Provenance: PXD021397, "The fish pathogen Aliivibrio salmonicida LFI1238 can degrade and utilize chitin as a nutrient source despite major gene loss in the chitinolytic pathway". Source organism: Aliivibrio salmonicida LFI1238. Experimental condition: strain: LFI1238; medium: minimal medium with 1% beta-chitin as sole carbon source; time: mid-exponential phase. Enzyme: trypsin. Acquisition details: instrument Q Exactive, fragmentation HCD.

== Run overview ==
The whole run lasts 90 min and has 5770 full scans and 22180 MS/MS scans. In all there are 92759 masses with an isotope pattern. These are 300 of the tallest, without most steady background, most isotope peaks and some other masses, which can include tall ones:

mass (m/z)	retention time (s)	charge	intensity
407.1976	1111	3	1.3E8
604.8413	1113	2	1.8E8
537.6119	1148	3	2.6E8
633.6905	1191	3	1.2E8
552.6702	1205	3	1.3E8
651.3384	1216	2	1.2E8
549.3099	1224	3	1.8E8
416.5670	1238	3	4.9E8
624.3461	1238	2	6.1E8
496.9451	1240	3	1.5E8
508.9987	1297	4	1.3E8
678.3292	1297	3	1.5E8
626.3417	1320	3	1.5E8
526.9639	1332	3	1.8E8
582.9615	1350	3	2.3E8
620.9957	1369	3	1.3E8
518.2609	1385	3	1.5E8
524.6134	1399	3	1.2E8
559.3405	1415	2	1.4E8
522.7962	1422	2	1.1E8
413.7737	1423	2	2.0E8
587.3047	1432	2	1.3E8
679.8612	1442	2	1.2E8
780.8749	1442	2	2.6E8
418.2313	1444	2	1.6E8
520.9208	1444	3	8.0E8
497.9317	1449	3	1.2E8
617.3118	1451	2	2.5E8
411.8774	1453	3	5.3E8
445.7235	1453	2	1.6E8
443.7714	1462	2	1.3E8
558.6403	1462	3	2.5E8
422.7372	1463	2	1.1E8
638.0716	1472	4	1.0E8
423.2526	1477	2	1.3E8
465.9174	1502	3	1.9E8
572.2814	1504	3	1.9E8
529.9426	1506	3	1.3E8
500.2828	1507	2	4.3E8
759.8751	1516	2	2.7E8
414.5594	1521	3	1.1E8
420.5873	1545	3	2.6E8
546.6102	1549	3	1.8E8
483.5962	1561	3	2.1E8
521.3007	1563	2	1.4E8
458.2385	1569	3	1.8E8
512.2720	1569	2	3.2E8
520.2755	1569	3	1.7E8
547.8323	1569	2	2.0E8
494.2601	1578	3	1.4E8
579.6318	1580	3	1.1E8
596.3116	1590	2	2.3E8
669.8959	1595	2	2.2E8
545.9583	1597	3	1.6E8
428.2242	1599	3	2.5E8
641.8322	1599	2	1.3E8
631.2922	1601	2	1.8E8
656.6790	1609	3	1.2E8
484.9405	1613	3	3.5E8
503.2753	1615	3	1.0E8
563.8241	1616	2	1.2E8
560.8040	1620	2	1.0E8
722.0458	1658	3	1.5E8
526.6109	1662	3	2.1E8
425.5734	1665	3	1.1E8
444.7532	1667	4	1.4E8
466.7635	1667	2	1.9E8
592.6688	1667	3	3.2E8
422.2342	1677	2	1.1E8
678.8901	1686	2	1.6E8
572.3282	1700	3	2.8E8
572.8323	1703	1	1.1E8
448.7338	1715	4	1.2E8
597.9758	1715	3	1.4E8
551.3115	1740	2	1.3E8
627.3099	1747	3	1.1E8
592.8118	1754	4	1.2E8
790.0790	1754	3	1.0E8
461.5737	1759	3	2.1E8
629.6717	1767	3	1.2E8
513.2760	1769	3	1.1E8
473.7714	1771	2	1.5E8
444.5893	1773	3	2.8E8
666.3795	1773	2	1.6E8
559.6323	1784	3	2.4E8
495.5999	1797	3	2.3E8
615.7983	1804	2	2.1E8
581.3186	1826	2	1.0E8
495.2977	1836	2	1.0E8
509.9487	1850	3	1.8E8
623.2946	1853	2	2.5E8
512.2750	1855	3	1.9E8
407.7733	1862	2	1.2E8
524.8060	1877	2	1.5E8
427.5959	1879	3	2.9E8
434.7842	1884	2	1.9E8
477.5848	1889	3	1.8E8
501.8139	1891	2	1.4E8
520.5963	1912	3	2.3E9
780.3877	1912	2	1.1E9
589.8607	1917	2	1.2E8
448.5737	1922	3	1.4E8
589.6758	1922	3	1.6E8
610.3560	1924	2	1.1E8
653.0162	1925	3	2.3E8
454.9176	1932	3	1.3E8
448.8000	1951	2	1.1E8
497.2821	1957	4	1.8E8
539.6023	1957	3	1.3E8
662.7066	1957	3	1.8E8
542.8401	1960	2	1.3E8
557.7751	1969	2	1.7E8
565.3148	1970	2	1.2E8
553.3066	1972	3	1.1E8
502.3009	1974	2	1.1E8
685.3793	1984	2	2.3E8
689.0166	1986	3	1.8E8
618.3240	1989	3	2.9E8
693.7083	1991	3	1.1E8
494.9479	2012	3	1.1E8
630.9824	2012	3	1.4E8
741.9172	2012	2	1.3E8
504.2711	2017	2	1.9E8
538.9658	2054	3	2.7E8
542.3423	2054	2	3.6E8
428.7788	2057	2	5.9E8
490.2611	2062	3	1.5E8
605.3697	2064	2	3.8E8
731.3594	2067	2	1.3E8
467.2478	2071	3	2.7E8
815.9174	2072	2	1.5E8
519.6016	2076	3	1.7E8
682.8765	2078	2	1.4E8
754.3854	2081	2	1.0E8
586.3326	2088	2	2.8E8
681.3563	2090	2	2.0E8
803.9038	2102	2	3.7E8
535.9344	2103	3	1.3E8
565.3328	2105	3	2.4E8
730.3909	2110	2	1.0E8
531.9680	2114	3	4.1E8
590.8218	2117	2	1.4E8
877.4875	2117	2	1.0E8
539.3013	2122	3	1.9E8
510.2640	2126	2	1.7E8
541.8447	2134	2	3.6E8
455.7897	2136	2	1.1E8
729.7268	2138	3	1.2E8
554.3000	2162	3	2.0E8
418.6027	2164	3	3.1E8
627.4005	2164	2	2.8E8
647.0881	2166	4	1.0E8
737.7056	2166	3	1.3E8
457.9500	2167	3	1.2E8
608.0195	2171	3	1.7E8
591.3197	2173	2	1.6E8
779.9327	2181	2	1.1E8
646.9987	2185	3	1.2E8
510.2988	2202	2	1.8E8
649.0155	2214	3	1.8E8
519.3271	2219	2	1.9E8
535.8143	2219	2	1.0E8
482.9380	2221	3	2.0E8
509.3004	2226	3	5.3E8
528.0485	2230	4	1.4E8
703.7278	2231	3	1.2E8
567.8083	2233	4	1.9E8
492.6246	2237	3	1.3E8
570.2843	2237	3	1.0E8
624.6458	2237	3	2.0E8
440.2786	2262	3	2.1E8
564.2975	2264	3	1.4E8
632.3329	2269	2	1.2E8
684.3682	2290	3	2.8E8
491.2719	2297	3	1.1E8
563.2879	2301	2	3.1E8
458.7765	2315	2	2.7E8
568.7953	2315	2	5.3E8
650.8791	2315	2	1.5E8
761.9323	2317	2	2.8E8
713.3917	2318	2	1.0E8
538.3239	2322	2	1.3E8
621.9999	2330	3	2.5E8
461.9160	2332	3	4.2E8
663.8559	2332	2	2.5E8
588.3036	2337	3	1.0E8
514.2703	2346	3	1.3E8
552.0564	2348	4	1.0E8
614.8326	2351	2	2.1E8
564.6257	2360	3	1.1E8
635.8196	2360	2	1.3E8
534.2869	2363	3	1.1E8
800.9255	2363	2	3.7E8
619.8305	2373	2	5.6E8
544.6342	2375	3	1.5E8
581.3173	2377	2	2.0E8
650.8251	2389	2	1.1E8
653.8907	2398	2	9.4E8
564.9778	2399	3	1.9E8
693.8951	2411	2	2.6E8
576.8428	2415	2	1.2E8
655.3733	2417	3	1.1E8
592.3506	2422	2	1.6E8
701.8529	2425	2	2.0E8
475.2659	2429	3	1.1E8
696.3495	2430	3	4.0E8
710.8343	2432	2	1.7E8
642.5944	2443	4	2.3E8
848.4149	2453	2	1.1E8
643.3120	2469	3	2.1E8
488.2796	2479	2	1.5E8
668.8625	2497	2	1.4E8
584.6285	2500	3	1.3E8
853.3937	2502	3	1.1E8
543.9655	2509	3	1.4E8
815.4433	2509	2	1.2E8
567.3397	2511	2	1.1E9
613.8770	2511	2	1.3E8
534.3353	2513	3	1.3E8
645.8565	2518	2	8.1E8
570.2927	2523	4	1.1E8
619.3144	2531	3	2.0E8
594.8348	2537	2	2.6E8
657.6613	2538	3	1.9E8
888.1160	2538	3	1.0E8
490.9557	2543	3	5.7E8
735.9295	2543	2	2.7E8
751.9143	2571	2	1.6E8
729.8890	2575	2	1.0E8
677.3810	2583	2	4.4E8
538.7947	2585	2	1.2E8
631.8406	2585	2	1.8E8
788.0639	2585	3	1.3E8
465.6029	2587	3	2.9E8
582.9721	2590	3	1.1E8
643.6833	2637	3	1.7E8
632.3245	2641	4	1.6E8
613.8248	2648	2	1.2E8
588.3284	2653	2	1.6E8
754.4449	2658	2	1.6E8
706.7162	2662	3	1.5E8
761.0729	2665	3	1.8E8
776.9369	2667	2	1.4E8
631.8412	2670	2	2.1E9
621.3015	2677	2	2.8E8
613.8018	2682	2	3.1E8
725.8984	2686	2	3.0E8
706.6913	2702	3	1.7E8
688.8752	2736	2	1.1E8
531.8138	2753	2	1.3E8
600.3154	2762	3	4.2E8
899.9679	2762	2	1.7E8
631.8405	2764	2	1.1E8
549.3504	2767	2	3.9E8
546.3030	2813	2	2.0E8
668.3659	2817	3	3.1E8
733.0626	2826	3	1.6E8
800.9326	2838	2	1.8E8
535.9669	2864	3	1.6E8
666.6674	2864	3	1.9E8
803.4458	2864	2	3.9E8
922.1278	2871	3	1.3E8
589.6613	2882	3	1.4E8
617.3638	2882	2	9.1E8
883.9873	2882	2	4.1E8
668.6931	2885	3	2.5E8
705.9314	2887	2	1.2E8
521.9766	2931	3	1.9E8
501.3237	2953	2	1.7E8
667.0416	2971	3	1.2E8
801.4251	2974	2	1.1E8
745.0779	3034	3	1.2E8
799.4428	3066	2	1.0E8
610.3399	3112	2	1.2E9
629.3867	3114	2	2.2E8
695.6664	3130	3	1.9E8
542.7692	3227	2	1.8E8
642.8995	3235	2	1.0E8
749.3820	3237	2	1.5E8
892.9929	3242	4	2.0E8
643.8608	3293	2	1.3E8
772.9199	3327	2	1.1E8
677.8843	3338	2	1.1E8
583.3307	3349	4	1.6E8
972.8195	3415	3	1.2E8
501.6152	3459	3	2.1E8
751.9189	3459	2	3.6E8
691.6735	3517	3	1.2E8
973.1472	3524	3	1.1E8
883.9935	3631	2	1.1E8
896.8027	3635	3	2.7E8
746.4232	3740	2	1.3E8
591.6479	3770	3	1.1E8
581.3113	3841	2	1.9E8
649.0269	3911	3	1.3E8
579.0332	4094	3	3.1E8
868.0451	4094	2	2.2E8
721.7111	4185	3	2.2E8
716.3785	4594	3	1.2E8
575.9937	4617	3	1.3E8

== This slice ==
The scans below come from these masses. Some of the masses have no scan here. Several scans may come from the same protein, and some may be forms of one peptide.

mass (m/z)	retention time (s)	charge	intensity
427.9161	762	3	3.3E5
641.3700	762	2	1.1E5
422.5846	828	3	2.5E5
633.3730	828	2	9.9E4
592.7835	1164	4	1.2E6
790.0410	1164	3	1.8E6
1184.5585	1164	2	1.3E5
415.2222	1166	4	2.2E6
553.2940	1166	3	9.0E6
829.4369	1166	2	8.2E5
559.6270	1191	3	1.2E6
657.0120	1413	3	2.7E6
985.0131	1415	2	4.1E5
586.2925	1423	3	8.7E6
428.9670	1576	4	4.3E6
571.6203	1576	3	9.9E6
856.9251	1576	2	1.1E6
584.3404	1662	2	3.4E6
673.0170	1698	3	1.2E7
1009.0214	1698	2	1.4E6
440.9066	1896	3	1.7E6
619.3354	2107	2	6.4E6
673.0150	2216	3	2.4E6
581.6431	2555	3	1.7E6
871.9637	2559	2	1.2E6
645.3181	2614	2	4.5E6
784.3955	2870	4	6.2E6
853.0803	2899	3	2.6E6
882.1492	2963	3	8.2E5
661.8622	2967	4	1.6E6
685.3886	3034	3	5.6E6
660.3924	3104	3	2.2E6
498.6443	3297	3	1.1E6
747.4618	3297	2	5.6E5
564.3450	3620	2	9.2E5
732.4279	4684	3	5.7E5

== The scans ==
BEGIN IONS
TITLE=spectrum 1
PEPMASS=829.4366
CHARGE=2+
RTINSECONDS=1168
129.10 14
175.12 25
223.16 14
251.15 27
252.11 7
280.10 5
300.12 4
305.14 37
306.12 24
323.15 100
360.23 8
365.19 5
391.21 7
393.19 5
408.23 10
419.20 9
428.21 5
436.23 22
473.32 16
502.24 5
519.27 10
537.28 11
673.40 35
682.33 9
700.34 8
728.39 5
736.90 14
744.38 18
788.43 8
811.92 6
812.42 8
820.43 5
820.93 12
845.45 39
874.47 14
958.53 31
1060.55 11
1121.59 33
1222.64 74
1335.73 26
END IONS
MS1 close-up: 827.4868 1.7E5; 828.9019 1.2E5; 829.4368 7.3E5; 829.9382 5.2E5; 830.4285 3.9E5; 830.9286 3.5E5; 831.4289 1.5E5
Ranking:
1. ANHLTYLGDAEIGKR | 99%
Protein: Bifunctional protein GlmU (glmU, B6EHG2)
Annotation: y1 175.12; int. HL-CO 223.16; int. HL 251.15; int. NH 252.11; b3-H2O 305.14; b3-NH3 306.12; b3 323.15; y3 360.23; int. NHL 365.19; a4 408.23; b4-NH3 419.20; b4 436.23; y4 473.32; b5-H2O 519.27; b5 537.28; y6 673.40; b6-H2O 682.33; b6 700.34; y13++ 736.90; y7 788.43; p-H2O++ 820.43; p-NH3++ 820.93; y8 845.45; y9 958.53; y10 1121.59; y11 1222.64; y12 1335.73

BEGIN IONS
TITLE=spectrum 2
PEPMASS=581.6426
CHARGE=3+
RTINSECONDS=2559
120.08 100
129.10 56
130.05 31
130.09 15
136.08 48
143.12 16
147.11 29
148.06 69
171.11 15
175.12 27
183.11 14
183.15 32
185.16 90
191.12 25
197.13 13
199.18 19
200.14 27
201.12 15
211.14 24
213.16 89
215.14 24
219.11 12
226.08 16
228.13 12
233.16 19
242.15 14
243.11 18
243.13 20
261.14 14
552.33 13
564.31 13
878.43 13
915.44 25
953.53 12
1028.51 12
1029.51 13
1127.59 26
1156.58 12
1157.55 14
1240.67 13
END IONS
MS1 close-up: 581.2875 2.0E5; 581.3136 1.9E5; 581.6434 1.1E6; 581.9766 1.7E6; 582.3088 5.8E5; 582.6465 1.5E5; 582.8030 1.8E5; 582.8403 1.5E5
Ranking:
1. VLIEQMREQIQNIE | 90%
Protein: Outer membrane protein (VSAL_I0208, B6EPJ0)
Annotation: y1-H2O 130.05; y1 148.06; a2 185.16; b2 213.16; y2-H2O 243.13; y2 261.14; b9 1127.59; b10 1240.67

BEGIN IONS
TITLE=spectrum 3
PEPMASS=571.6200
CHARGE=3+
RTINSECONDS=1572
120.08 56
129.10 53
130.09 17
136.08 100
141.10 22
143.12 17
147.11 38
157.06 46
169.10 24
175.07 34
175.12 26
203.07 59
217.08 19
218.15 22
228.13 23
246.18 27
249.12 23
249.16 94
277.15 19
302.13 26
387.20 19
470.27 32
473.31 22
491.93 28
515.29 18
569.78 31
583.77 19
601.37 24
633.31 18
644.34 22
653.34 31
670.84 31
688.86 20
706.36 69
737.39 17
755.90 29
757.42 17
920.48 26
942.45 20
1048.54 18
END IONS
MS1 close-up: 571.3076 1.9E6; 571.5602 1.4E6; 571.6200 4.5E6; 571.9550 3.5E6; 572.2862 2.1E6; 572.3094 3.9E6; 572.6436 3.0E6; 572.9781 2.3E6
Ranking:
1. SDVAEELDRLDSHVK | 90%
Protein: Outer membrane protein (VSAL_I0208, B6EPJ0)
Annotation: y1-H2O 129.10; y1-NH3 130.09; y1 147.11; a2 175.07; b2 203.07; y2 246.18; b3 302.13; y4 470.27; y11++ 670.84; y12++ 706.36; y13++ 755.90
Looks chimeric with: AGLPAASVQYIEKPDR, 3+, precursor 572.31. Ions: y1 175.12; y3 387.20; y4 515.29; y5 644.34; y6 757.42; y7 920.48; y8 1048.54

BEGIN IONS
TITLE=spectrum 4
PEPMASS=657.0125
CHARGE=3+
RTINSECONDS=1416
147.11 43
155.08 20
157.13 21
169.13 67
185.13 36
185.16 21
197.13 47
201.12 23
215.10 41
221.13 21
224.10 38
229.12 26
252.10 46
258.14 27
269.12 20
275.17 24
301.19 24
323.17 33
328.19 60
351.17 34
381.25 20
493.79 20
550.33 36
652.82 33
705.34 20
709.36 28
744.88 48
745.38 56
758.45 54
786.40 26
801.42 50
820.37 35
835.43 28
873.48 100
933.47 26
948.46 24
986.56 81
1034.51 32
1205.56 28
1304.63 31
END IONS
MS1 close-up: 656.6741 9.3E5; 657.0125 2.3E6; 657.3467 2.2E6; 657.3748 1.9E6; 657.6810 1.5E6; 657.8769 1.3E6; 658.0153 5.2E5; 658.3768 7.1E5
Ranking:
1. NGPVIAIVEQKDATEEQK | 99%
Protein: Bifunctional protein GlmU (glmU, B6EHG2)
Annotation: y1 147.11; b3-NH3 252.10; y2-NH3 258.14; b3 269.12; y2 275.17; b4-NH3 351.17; int. PVIA 381.25; y11++ 652.82; y6 705.34; y12++ 709.36; y13++ 744.88; y13++ isotope 745.38; y14++ 801.42; y7 820.37; y8 948.46; y10 1205.56; y11 1304.63

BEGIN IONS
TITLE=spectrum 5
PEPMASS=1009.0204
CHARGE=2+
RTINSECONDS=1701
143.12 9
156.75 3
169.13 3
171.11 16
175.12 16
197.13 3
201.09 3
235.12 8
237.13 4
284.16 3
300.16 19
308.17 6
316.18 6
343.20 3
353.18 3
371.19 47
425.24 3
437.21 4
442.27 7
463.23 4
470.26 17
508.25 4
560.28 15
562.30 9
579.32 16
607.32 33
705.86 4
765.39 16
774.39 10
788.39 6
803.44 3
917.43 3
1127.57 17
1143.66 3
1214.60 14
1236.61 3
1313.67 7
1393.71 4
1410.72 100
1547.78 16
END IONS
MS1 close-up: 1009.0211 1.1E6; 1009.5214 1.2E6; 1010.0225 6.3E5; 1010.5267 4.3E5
Ranking:
1. AVEAVHPVSPIEVEGVNDR | 99%
Protein: Bifunctional protein GlmU (glmU, B6EHG2)
Annotation: a2 143.12; int. PV-CO 169.13; b2 171.11; y1 175.12; int. PV 197.13; int. EA 201.09; int. HP 235.12; int. VH 237.13; int. PVS 284.16; b3 300.16; int. AVH 308.17; a4 343.20; b4-H2O 353.18; b4 371.19; int. EAVH 437.21; a5 442.27; b5 470.26; y5 560.28; a6 579.32; b6 607.32; y13++ 705.86; y14-H2O++ 765.39; y14++ 774.39; y7 788.39; b8 803.44; y8 917.43; y10 1127.57; y11 1214.60; y12 1313.67; y13-NH3 1393.71; y13 1410.72; y14 1547.78

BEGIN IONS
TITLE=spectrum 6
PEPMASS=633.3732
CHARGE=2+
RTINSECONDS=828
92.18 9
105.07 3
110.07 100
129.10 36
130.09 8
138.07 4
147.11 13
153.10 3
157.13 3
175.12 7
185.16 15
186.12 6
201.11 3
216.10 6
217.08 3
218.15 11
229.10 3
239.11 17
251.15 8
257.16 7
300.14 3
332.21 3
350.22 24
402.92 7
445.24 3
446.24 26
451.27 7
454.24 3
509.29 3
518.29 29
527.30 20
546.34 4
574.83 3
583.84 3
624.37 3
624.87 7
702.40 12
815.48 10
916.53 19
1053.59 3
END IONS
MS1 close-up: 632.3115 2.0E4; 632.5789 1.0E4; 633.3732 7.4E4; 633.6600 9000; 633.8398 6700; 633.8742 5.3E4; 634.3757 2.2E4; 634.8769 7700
Ranking:
1. VLHTLAGKPMAK | 99%
Protein: Bifunctional protein GlmU (glmU, B6EHG2)
Annotation: imm H 110.07; y1-H2O 129.10; y1-NH3 130.09; y1 147.11; a2 185.16; int. GK 186.12; int. PM-CO 201.11; y2 218.15; int. PM 229.10; int. HT 239.11; int. LH 251.15; int. AGK 257.16; int. PMA 300.14; b3-H2O 332.21; b3 350.22; y4 446.24; b4 451.27; y10-H2O++ 518.29; y10++ 527.30; b5-H2O 546.34; y11-H2O++ 574.83; y11++ 583.84; p-H2O++ 624.37; p-NH3++ 624.87; y7 702.40; y8 815.48; y9 916.53; y10 1053.59

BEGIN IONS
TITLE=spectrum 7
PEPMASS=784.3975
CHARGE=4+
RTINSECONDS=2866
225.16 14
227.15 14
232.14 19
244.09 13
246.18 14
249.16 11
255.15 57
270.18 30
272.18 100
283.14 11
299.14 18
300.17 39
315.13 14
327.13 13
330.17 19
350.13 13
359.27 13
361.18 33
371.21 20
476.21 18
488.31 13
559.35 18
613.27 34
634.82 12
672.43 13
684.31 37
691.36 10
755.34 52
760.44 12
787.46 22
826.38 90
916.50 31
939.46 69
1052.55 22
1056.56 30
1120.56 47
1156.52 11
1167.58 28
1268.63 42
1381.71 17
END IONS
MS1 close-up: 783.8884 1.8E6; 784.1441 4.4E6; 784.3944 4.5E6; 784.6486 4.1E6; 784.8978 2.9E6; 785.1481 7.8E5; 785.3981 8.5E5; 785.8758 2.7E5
Ranking:
1. WLAALKNENAQGEYYLTDIIAAAHDEGR picked at isotope +2 | 80%
Protein: Bifunctional protein GlmU (glmU, B6EHG2), if the peptide is right
Annotation: y2 232.14; int. NE 244.09; a2 272.18; int. YY-CO 299.14; b2 300.17; int. ENA 315.13; int. YY 327.13; int. LTD 330.17; int. GEY 350.13; y3 361.18; b3 371.21; y4 476.21; y5 613.27; y12++ 634.82; y6 684.31; y13++ 691.36; y7 755.34; y8 826.38; y9 939.46; y10 1052.55; y11 1167.58; y12 1268.63; y13 1381.71

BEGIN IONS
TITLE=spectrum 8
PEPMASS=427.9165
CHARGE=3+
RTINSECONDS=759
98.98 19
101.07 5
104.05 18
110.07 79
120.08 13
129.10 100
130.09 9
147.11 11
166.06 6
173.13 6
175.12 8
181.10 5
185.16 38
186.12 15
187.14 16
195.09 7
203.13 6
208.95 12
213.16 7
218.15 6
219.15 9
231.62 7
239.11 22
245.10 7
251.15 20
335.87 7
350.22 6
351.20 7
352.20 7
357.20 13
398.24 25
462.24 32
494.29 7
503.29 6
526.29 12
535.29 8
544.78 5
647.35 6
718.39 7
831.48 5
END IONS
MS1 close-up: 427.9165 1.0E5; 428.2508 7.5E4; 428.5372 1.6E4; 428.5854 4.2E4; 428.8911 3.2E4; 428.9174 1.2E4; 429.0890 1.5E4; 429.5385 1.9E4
Compared with scan 6, this peptide measures about 16.00 Da heavier. Shared peaks include scan 6's b3, y1 and y2. Shifted by that mass, divided by the ion's charge: scan 6's y4 to 462.24, y7 to 718.39, y8 to 831.48, y10++ to 535.29.
Ranking:
1. VLHTLAGKPM(ox)AK | 99%
Protein: Bifunctional protein GlmU (glmU, B6EHG2)
Annotation: imm M 104.05; imm H 110.07; y1-H2O 129.10; y1-NH3 130.09; y1 147.11; a2 185.16; int. GK 186.12; b2 213.16; y2 218.15; y4++ 231.62; int. HT 239.11; int. PM(ox) 245.10; int. LH 251.15; b3 350.22; int. LHT 352.20; y10+++ 357.20; y4-CH4SO 398.24; y4 462.24; y10-CH4SO++ 503.29; y10-H2O++ 526.29; y10++ 535.29; y6 647.35; y7 718.39; y8 831.48

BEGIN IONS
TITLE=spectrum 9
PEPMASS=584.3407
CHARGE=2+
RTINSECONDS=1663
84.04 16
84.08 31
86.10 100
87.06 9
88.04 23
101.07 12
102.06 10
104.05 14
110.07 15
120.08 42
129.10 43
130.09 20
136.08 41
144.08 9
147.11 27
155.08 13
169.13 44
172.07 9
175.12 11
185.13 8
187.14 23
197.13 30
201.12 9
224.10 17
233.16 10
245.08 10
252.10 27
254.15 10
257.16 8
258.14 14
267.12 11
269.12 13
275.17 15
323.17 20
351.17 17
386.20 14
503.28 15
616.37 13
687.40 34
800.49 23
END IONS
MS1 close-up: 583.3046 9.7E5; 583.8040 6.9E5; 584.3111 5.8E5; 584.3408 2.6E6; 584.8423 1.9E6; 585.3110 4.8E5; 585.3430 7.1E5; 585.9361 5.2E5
Compared with scan 4, this peptide measures about 801.35 Da lighter. Shared peaks include that scan's b3, y1 and y2. Moved by the same mass: scan 4's y11 to 503.28 (y4 here).
Ranking:
1. NGPVIAIVEQK | 99%
Protein: Bifunctional protein GlmU (glmU, B6EHG2)
Annotation: imm E-H2O 84.04; imm K-NH3 84.08; imm L/I 86.10; a1 87.06; imm Q 101.07; imm E 102.06; y1-H2O 129.10; y1-NH3 130.09; a2 144.08; y1 147.11; int. GP 155.08; int. PV-CO 169.13; b2 172.07; int. IA 185.13; int. PV 197.13; b3-NH3 252.10; int. GPV 254.15; y2-H2O 257.16; y2-NH3 258.14; b3 269.12; y2 275.17; b4-NH3 351.17; y3-H2O 386.20; y4 503.28; y5 616.37; y6 687.40; y7 800.49

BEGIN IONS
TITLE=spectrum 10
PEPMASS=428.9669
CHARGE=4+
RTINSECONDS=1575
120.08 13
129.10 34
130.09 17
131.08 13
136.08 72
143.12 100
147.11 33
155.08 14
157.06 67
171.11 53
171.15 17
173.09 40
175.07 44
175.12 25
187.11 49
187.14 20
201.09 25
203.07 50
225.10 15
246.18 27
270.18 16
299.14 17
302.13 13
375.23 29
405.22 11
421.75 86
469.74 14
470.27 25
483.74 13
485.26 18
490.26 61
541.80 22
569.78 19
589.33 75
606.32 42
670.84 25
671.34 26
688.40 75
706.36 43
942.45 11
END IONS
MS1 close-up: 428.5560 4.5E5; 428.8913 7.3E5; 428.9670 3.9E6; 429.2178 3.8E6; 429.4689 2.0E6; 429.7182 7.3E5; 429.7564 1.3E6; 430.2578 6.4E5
The same neutral mass as scan 3, in a different charge state and at about the same time. Recurring here: scan 3's b2, b3, y1, y2, y4, y11++ and y12++.
Ranking:
1. SDVAEELDRLDSHVK | 99%
Protein: Outer membrane protein (VSAL_I0208, B6EPJ0)
Annotation: y1-H2O 129.10; y1-NH3 130.09; y1 147.11; a2 175.07; b2 203.07; y2 246.18; b3 302.13; y4 470.27; y8++ 485.26; y9++ 541.80; y10++ 606.32; y11++ 670.84; y11++ isotope 671.34; y12++ 706.36

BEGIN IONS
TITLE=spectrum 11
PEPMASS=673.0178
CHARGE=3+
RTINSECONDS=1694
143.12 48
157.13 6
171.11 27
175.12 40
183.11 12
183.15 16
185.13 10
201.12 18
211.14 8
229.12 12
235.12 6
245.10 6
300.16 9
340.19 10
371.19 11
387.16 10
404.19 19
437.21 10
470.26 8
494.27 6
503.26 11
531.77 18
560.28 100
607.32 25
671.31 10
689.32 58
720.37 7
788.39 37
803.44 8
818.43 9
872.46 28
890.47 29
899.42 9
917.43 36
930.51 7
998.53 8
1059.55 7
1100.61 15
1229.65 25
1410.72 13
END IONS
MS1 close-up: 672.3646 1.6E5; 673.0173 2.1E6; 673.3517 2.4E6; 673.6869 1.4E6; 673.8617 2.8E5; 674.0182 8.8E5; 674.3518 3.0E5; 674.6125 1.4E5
The same neutral mass as scan 5, in a different charge state and at about the same time. Recurring here: scan 5's b5, b6, b8, y1, y5, y7, y8 and y13.
Ranking:
1. AVEAVHPVSPIEVEGVNDR | 99%
Protein: Bifunctional protein GlmU (glmU, B6EHG2)
Annotation: a2 143.12; b2 171.11; y1 175.12; int. PI-CO 183.15; int. VE-CO 201.12; int. PI 211.14; int. VE 229.12; int. HP 235.12; b3 300.16; int. PIE 340.19; b4 371.19; y3-NH3 387.16; y3 404.19; int. EAVH 437.21; b5 470.26; b10++ 494.27; y4 503.26; y5 560.28; b6 607.32; y6-H2O 671.31; y6 689.32; y7 788.39; b8 803.44; b9-H2O 872.46; b9 890.47; y8-H2O 899.42; y8 917.43; b11 1100.61; b12 1229.65; y13 1410.72

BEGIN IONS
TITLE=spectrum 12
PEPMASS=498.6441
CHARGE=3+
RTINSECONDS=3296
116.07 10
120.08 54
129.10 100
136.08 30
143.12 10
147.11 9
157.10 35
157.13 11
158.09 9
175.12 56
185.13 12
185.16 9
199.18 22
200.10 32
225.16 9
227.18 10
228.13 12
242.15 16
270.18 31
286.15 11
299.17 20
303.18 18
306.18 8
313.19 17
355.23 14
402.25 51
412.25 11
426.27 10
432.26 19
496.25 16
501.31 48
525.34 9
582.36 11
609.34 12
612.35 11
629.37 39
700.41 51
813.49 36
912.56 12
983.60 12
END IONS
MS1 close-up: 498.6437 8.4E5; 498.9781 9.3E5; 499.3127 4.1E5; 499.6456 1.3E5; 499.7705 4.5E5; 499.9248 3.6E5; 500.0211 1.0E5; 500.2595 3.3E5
Ranking:
1. GVLIQAVIAQVVQR | 99%
Protein: Glutaredoxin (VSAL_II0884, B6ESE9)
Annotation: a2 129.10; b2 157.10; int. IA-CO 157.13; y1-NH3 158.09; y1 175.12; int. IA 185.13; int. LI-CO 199.18; int. QA 200.10; int. LI 227.18; int. QV 228.13; int. IQ 242.15; b3 270.18; y2-NH3 286.15; int. QAV 299.17; y2 303.18; int. IQA 313.19; int. LIQ 355.23; y3 402.25; int. IQAV 412.25; int. LIQA 426.27; y4 501.31; b6 582.36; y5-NH3 612.35; y5 629.37; y6 700.41; y7 813.49; y8 912.56; y9 983.60

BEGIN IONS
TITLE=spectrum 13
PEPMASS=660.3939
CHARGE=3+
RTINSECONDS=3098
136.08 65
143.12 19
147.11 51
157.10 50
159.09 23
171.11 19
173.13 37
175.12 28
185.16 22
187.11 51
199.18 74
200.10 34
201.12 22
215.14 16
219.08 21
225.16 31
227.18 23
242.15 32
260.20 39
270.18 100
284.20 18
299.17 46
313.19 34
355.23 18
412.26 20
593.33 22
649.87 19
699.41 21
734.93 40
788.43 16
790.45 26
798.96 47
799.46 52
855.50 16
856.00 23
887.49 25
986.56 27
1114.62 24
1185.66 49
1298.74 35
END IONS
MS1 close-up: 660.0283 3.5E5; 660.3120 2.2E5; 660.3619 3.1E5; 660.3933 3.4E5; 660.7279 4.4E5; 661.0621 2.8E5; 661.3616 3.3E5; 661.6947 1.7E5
Compared with scan 12, this peptide measures about 485.25 Da heavier. The peaks in common include scan 12's b2 and b3. Moved by the same mass: that scan's y2 to 788.43 (y6 here), y3 to 887.49 (y7 here), y4 to 986.56 (y8 here), y5 to 1114.62 (y9 here), y6 to 1185.66 (y10 here).
Ranking:
1. GVLIQAVIAQVVQRDEIK | 99%
Protein: Glutaredoxin (VSAL_II0884, B6ESE9)
Annotation: int. AV-CO 143.12; y1 147.11; b2 157.10; int. AV 171.11; int. LI-CO 199.18; int. QA 200.10; int. LI 227.18; int. IQ 242.15; y2 260.20; b3 270.18; int. AVI 284.20; int. QAV 299.17; int. IQA 313.19; int. LIQ 355.23; int. IQAV 412.26; y10++ 593.33; y11++ 649.87; y12++ 699.41; y13++ 734.93; y6 788.43; y14-NH3++ 790.45; y14++ 798.96; y14++ isotope 799.46; y15++ 855.50; y15++ isotope 856.00; y7 887.49; y8 986.56; y9 1114.62; y10 1185.66; y11 1298.74

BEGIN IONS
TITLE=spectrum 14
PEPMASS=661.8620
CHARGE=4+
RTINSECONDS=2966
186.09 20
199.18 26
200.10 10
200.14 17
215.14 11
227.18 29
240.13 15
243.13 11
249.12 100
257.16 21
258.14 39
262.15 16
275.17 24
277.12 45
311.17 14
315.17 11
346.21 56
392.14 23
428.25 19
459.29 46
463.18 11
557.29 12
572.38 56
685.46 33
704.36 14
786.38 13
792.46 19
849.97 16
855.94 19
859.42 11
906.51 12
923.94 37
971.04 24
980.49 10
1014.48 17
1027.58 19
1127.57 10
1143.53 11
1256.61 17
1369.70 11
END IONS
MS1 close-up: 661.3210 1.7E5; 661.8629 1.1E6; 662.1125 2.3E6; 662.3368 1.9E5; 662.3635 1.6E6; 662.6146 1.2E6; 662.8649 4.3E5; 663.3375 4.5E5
Ranking:
1. FEDAKIELDSGRVEQELILLAQK | 99%
Protein: Outer membrane protein (VSAL_I0208, B6EPJ0)
Annotation: int. LI-CO 199.18; int. AQ 200.10; int. AK 200.14; int. IE-CO 215.14; int. LI 227.18; int. IE 243.13; a2 249.12; y2-H2O 257.16; y2-NH3 258.14; y2 275.17; b2 277.12; int. DAK 315.17; y3 346.21; b3 392.14; int. DAKI 428.25; y4 459.29; b4 463.18; y5 572.38; y6 685.46; b6 704.36; y14++ 792.46; y15++ 849.97; b15++ 859.42; y16++ 906.51; b16++ 923.94; y17++ 971.04; b17++ 980.49; y18++ 1027.58

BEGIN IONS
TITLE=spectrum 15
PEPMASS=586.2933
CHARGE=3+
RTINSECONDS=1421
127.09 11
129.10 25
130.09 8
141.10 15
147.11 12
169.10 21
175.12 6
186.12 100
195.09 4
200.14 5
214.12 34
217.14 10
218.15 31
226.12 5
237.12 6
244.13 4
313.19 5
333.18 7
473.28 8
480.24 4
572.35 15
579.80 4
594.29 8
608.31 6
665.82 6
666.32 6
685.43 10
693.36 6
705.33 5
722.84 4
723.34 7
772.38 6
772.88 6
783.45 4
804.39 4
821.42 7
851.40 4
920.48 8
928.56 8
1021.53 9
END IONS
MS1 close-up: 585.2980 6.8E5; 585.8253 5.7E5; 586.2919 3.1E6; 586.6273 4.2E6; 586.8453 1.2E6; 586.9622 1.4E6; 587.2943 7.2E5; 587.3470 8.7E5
Ranking:
1. NVVNNGHTVQVNFDAK picked at isotope +1 | 90%
Protein: Carbonic anhydrase (cah, B6EIU7)
Annotation: y1-H2O 129.10; y1-NH3 130.09; y1 147.11; a2 186.12; int. GH 195.09; y2-H2O 200.14; b2 214.12; y2 218.15; b3 313.19; y3 333.18; y4 480.24; y10++ 579.80; y5 594.29; y11++ 608.31; y6 693.36; y7-NH3 804.39; y7 821.42; y8 920.48; y9 1021.53

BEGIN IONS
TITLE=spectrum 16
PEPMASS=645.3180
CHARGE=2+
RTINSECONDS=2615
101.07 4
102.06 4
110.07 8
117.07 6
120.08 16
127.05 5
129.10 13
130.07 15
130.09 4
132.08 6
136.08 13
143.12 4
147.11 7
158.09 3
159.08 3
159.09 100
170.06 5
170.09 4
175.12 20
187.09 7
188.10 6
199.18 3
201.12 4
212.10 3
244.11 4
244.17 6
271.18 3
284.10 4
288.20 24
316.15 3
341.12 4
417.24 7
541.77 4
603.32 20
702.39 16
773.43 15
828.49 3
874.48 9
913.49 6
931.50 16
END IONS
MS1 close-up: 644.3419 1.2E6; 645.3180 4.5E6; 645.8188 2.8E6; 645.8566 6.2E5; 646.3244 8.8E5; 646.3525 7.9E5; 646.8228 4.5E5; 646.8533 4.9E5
Ranking:
1. GDWGTAVWEIR | 99%
Protein: Outer membrane protein (VSAL_I0208, B6EPJ0)
Annotation: imm E 102.06; y1-NH3 158.09; int. GT 159.08; imm W 159.09; y1 175.12; int. WG 244.11; y2-NH3 271.18; y2 288.20; b3-H2O 341.12; y3 417.24; y4 603.32; y5 702.39; y6 773.43; y7 874.48; y8-H2O 913.49; y8 931.50

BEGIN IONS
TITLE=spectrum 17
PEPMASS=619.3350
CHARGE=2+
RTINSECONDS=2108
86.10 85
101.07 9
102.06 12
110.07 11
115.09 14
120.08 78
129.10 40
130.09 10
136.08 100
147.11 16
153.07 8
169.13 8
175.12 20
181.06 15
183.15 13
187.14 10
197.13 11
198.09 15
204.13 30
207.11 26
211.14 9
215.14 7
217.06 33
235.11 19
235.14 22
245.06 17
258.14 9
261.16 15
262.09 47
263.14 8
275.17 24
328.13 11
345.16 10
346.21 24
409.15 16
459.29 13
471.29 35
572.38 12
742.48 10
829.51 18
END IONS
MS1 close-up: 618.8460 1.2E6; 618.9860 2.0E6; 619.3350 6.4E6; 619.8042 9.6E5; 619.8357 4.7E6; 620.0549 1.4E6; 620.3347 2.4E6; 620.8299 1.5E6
Ranking:
1. M(ox)NFSAVILAAGK | 99%
Protein: Bifunctional protein GlmU (glmU, B6EHG2)
Annotation: imm L/I 86.10; imm F 120.08; y1-H2O 129.10; y1-NH3 130.09; y1 147.11; b2-CH4SO 198.09; y2 204.13; int. FS-CO 207.11; int. FS 235.11; b2-NH3 245.06; y3-NH3 258.14; b2 262.09; y3 275.17; b3-CH4SO 345.16; y4 346.21; b3 409.15; y5 459.29; y6 572.38; y8 742.48; y9 829.51

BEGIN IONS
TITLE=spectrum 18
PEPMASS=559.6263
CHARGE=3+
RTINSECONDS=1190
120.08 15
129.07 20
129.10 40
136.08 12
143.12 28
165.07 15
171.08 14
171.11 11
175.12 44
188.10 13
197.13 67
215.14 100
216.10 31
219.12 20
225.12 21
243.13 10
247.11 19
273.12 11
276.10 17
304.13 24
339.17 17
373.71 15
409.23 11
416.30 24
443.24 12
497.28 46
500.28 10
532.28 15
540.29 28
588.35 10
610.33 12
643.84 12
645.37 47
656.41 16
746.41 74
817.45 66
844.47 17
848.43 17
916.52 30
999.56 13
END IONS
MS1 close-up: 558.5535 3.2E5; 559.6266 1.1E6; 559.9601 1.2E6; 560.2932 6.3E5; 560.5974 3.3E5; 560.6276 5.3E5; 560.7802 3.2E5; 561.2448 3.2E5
Ranking:
1. EINTGVM(ox)VATGGDLKR | 99%
Protein: Bifunctional protein GlmU (glmU, B6EHG2)
Annotation: int. VA-CO 143.12; int. VA 171.11; y1 175.12; int. NT-CO 188.10; a2 215.14; int. NT 216.10; int. VM(ox)-CO 219.12; b2-H2O 225.12; b2 243.13; int. VM(ox) 247.11; int. NTG 273.12; int. GVM(ox) 304.13; b3-H2O 339.17; y7++ 373.71; y8++ 409.23; y3 416.30; y10-CH4SO++ 500.28; y10++ 532.28; y5 588.35; y12++ 610.33; y6 645.37; y7 746.41; y8 817.45; y9 916.52; y10-CH4SO 999.56

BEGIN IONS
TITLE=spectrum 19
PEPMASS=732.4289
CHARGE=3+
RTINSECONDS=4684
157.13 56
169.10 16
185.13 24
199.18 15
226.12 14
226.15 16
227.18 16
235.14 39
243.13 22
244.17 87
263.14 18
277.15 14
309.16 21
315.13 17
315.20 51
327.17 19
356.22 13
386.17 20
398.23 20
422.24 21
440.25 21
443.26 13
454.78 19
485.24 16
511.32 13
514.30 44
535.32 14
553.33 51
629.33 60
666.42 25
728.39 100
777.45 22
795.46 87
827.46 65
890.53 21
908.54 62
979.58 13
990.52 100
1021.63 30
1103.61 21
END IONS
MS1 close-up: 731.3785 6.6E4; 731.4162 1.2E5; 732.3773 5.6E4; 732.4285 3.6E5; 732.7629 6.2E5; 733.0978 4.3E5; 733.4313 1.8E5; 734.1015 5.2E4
Ranking:
1. ALPAGTLLLELIYVVDAQAPK | 99%
Protein: RNA polymerase-associated protein RapA (rapA, B6EPV7)
Annotation: a2 157.13; int. PA 169.10; b2 185.13; int. LL-CO 199.18; int. PAG 226.12; y2-H2O 226.15; int. LL 227.18; int. YV-CO 235.14; int. LE 243.13; y2 244.17; int. YV 263.14; int. IY 277.15; int. DAQ 315.13; y3 315.20; int. PAGT 327.17; int. LLE 356.22; int. DAQA 386.17; int. PAGTL 440.25; y4 443.26; y5 514.30; int. PAGTLL 553.33; y6 629.33; y7 728.39; y14-H2O++ 777.45; y8 827.46; b10 979.58; y9 990.52; y10 1103.61

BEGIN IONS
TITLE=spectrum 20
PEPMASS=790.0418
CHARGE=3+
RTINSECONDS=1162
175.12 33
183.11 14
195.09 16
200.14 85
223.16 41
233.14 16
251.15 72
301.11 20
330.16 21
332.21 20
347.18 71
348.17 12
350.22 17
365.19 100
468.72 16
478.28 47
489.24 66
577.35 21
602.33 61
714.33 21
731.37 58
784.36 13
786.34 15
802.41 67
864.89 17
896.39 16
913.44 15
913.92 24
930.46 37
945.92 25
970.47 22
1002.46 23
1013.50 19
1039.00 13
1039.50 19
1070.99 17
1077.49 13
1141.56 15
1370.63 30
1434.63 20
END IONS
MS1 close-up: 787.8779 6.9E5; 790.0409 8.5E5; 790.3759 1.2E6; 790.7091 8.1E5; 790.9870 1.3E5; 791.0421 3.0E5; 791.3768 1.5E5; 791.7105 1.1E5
Ranking:
1. NIHLVYGHGGDQM(ox)QAELGQER | 99%
Protein: Bifunctional protein GlmU (glmU, B6EHG2)
Annotation: y1 175.12; int. GH 195.09; a2 200.14; int. IH-CO 223.16; int. IH 251.15; int. GDQ 301.11; b3-H2O 347.18; b3-NH3 348.17; int. HLV 350.22; b3 365.19; b4 478.28; y4 489.24; b5 577.35; y5 602.33; y19+++ 714.33; y6 731.37; p-NH3+++ 784.36; y14++ 786.34; y7 802.41; y16++ 896.39; y8-NH3 913.44; y17-CH4SO++ 913.92; y8 930.46; y17++ 945.92; y18-CH4SO++ 970.47; y18++ 1002.46; y9-CH4SO 1013.50; y19-CH4SO++ 1039.00; y19-CH4SO++ isotope 1039.50; y19++ 1070.99; y9 1077.49; y10-CH4SO 1141.56; y13-CH4SO 1370.63; y13 1434.63

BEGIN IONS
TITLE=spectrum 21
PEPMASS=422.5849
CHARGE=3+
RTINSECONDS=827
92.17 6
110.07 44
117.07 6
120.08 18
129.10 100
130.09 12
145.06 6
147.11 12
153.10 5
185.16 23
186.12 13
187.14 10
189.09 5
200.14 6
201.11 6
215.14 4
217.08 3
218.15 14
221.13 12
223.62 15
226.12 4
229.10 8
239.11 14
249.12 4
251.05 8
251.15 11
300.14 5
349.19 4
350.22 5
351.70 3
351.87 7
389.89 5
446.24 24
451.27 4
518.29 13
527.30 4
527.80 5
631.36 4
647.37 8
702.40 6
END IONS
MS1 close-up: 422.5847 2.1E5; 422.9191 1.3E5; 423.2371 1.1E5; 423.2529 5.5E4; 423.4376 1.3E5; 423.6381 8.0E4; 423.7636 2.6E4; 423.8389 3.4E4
The same neutral mass as scan 6, at another charge and at about the same time. Shared peaks include scan 6's b3, b4, y1, y2, y4, y7 and y10++.
Ranking:
1. VLHTLAGKPMAK | 99%
Protein: Bifunctional protein GlmU (glmU, B6EHG2)
Annotation: imm H 110.07; y1-H2O 129.10; y1-NH3 130.09; y1 147.11; a2 185.16; int. GK 186.12; int. TL-CO 187.14; y2-H2O 200.14; int. PM-CO 201.11; int. TL 215.14; y2 218.15; y4++ 223.62; int. PM 229.10; int. HT 239.11; int. LH 251.15; int. PMA 300.14; y3 349.19; b3 350.22; y7++ 351.70; y10+++ 351.87; y4 446.24; b4 451.27; y10-H2O++ 518.29; y10++ 527.30; y10++ isotope 527.80; y6 631.36; y7 702.40

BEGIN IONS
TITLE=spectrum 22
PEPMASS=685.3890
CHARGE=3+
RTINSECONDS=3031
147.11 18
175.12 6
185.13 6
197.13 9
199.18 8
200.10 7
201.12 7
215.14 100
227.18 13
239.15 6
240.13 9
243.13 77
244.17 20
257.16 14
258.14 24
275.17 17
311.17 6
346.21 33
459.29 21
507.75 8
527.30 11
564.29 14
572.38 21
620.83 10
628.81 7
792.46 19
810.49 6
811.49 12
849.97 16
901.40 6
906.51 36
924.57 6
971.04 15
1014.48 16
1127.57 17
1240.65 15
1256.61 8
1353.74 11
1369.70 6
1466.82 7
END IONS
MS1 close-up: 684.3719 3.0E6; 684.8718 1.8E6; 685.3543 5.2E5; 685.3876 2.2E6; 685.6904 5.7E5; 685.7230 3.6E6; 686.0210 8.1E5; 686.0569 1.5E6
Compared with scan 14, this peptide measures about 590.27 Da lighter. Recurring here: scan 14's y2, y3, y4, y5, y14++, y15++, y16++ and y17++. Moved by the same mass, divided by the ion's charge: that scan's b15++ to 564.29 (b10++ here), b16++ to 628.81 (b11++ here).
Ranking:
1. IELDSGRVEQELILLAQK | 99%
Protein: Outer membrane protein (VSAL_I0208, B6EPJ0)
Annotation: y1 147.11; int. LA 185.13; int. LI-CO 199.18; int. AQ 200.10; a2 215.14; int. LI 227.18; b2 243.13; y2-H2O 257.16; y2-NH3 258.14; y2 275.17; y3 346.21; y4 459.29; b10++ 564.29; y5 572.38; b11++ 628.81; y14++ 792.46; y15++ 849.97; y16++ 906.51; y17++ 971.04; b10 1127.57; b11 1256.61; b12 1369.70

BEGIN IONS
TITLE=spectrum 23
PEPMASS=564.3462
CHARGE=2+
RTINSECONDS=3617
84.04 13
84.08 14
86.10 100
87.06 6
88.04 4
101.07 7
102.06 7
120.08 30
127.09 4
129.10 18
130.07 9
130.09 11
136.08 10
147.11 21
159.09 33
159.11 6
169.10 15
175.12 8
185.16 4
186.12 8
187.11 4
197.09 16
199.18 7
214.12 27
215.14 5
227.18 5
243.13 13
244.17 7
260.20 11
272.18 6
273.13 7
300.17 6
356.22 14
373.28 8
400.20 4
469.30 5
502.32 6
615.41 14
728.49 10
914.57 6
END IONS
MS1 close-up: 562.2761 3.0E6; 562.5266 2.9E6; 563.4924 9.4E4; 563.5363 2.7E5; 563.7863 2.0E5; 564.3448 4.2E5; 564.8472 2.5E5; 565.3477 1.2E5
Ranking:
1. VNWLLELLK | 99%
Protein: RNA polymerase-associated protein RapA (rapA, B6EPV7)
Annotation: imm E-H2O 84.04; imm K-NH3 84.08; imm L/I 86.10; imm N 87.06; imm E 102.06; y1-H2O 129.10; y1-NH3 130.09; y1 147.11; imm W 159.09; a2 186.12; b2-NH3 197.09; int. LL-CO 199.18; b2 214.12; int. LE-CO 215.14; int. LL 227.18; int. LE 243.13; y2 260.20; int. WL-CO 272.18; int. WL 300.17; int. LLE 356.22; y3 373.28; b3 400.20; int. LLEL 469.30; y4 502.32; y5 615.41; y6 728.49; y7 914.57

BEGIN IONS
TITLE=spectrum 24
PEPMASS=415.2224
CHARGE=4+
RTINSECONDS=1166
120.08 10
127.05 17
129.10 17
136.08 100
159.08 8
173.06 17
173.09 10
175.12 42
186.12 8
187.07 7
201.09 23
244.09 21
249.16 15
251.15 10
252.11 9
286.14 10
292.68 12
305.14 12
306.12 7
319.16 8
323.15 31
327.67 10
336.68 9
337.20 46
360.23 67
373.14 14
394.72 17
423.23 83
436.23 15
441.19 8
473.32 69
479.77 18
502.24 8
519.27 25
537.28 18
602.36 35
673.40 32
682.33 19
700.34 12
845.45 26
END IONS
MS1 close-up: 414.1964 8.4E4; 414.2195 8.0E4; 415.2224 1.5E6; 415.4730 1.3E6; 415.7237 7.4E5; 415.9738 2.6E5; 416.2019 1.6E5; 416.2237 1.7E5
The same neutral mass as scan 1, at another charge and at about the same time. Recurring here: that scan's b4, b5, b6, y1, y3, y4, y6 and y8.
Ranking:
1. ANHLTYLGDAEIGKR | 99%
Protein: Bifunctional protein GlmU (glmU, B6EHG2)
Annotation: imm Y 136.08; int. DA-CO 159.08; int. GD 173.06; int. AE-CO 173.09; y1 175.12; int. GK 186.12; int. DA 187.07; int. AE 201.09; int. GDA 244.09; int. HL 251.15; int. NH 252.11; int. LGD 286.14; y5-H2O++ 292.68; b3-H2O 305.14; b3-NH3 306.12; b3 323.15; y6++ 337.20; y3 360.23; int. GDAE 373.14; y7++ 394.72; y8++ 423.23; b4 436.23; y4 473.32; y9++ 479.77; b5-H2O 519.27; b5 537.28; y5 602.36; y6 673.40; b6-H2O 682.33; b6 700.34; y8 845.45

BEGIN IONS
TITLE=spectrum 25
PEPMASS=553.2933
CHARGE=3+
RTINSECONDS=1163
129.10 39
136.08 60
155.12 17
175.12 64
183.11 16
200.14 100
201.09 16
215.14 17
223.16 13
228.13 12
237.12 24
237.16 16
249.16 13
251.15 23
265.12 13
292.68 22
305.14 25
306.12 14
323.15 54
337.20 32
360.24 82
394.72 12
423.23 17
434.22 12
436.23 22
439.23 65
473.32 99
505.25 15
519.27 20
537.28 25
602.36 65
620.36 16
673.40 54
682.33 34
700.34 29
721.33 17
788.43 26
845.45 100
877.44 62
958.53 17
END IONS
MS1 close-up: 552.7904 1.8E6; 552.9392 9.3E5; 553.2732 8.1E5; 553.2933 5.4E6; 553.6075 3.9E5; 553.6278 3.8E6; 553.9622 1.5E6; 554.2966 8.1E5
The same neutral mass as scan 1, at another charge and at about the same time. Recurring here: scan 1's b6, y1, y3, y4, y6, y7, y8 and y9.
Ranking:
1. ANHLTYLGDAEIGKR | 99%
Protein: Bifunctional protein GlmU (glmU, B6EHG2)
Annotation: imm Y 136.08; y1 175.12; int. AE 201.09; int. LT 215.14; int. HL-CO 223.16; int. TY-CO 237.12; y4++ 237.16; int. HL 251.15; int. TY 265.12; y5-H2O++ 292.68; b3-H2O 305.14; b3-NH3 306.12; b3 323.15; y6++ 337.20; y3 360.24; y7++ 394.72; y8++ 423.23; b4 436.23; y4 473.32; b5-H2O 519.27; b5 537.28; y5 602.36; y6 673.40; b6-H2O 682.33; b6 700.34; y7 788.43; y8 845.45; y9 958.53

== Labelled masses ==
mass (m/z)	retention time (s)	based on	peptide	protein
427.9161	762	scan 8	VLHTLAGKPM(ox)AK	glmU
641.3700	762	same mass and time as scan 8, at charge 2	VLHTLAGKPM(ox)AK	glmU
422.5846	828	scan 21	VLHTLAGKPMAK	glmU
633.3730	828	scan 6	VLHTLAGKPMAK	glmU
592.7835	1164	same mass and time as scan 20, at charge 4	NIHLVYGHGGDQM(ox)QAELGQER	glmU
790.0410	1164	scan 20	NIHLVYGHGGDQM(ox)QAELGQER	glmU
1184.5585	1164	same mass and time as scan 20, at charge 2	NIHLVYGHGGDQM(ox)QAELGQER	glmU
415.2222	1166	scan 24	ANHLTYLGDAEIGKR	glmU
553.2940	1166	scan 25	ANHLTYLGDAEIGKR	glmU
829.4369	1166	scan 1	ANHLTYLGDAEIGKR	glmU
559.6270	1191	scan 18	EINTGVM(ox)VATGGDLKR	glmU
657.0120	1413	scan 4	NGPVIAIVEQKDATEEQK	glmU
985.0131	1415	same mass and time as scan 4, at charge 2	NGPVIAIVEQKDATEEQK	glmU
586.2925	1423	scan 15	NVVNNGHTVQVNFDAK picked at isotope +1	cah
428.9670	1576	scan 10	SDVAEELDRLDSHVK	Outer membrane protein (B6EPJ0)
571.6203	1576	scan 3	SDVAEELDRLDSHVK	Outer membrane protein (B6EPJ0)
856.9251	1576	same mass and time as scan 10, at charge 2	SDVAEELDRLDSHVK	Outer membrane protein (B6EPJ0)
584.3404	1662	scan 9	NGPVIAIVEQK	glmU
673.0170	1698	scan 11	AVEAVHPVSPIEVEGVNDR	glmU
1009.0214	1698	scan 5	AVEAVHPVSPIEVEGVNDR	glmU
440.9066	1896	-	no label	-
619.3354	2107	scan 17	M(ox)NFSAVILAAGK	glmU
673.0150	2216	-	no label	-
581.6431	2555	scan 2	VLIEQMREQIQNIE	Outer membrane protein (B6EPJ0)
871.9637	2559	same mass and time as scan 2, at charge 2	VLIEQMREQIQNIE	Outer membrane protein (B6EPJ0)
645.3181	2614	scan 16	GDWGTAVWEIR	Outer membrane protein (B6EPJ0)
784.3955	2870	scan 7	WLAALKNENAQGEYYLTDIIAAAHDEGR picked at isotope +2 (uncertain)	glmU, if the peptide is right
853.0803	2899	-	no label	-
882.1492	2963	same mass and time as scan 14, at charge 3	FEDAKIELDSGRVEQELILLAQK	Outer membrane protein (B6EPJ0)
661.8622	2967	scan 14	FEDAKIELDSGRVEQELILLAQK	Outer membrane protein (B6EPJ0)
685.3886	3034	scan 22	IELDSGRVEQELILLAQK	Outer membrane protein (B6EPJ0)
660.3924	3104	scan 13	GVLIQAVIAQVVQRDEIK	Glutaredoxin (B6ESE9)
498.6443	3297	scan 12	GVLIQAVIAQVVQR	Glutaredoxin (B6ESE9)
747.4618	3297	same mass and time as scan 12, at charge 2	GVLIQAVIAQVVQR	Glutaredoxin (B6ESE9)
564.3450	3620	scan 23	VNWLLELLK	rapA
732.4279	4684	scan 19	ALPAGTLLLELIYVVDAQAPK	rapA

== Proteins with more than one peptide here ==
- Scans 1, 4, 5, 6, 8, 9, 11, 17, 18, 20, 21, 24 and 25: 8 peptides of Bifunctional protein GlmU (glmU, B6EHG2). These scans cover residues 1-12, 23-34, 47-67, 143-160, 164-179, 208-226 and 358-372 of its 452 residues. Scan 7 may belong here too.
- Scans 2, 3, 10, 14, 16 and 22: 5 peptides of Outer membrane protein (VSAL_I0208, B6EPJ0). These scans cover residues 15-25, 189-226 and 274-287 of its 287 residues.
- Scans 12 and 13: 2 peptides of Glutaredoxin (VSAL_II0884, B6ESE9). These scans cover residues 88-105 of its 185 residues.
- Scans 19 and 23: 2 peptides of RNA polymerase-associated protein RapA (rapA, B6EPV7). These scans cover residues 493-501 and 809-829 of its 969 residues.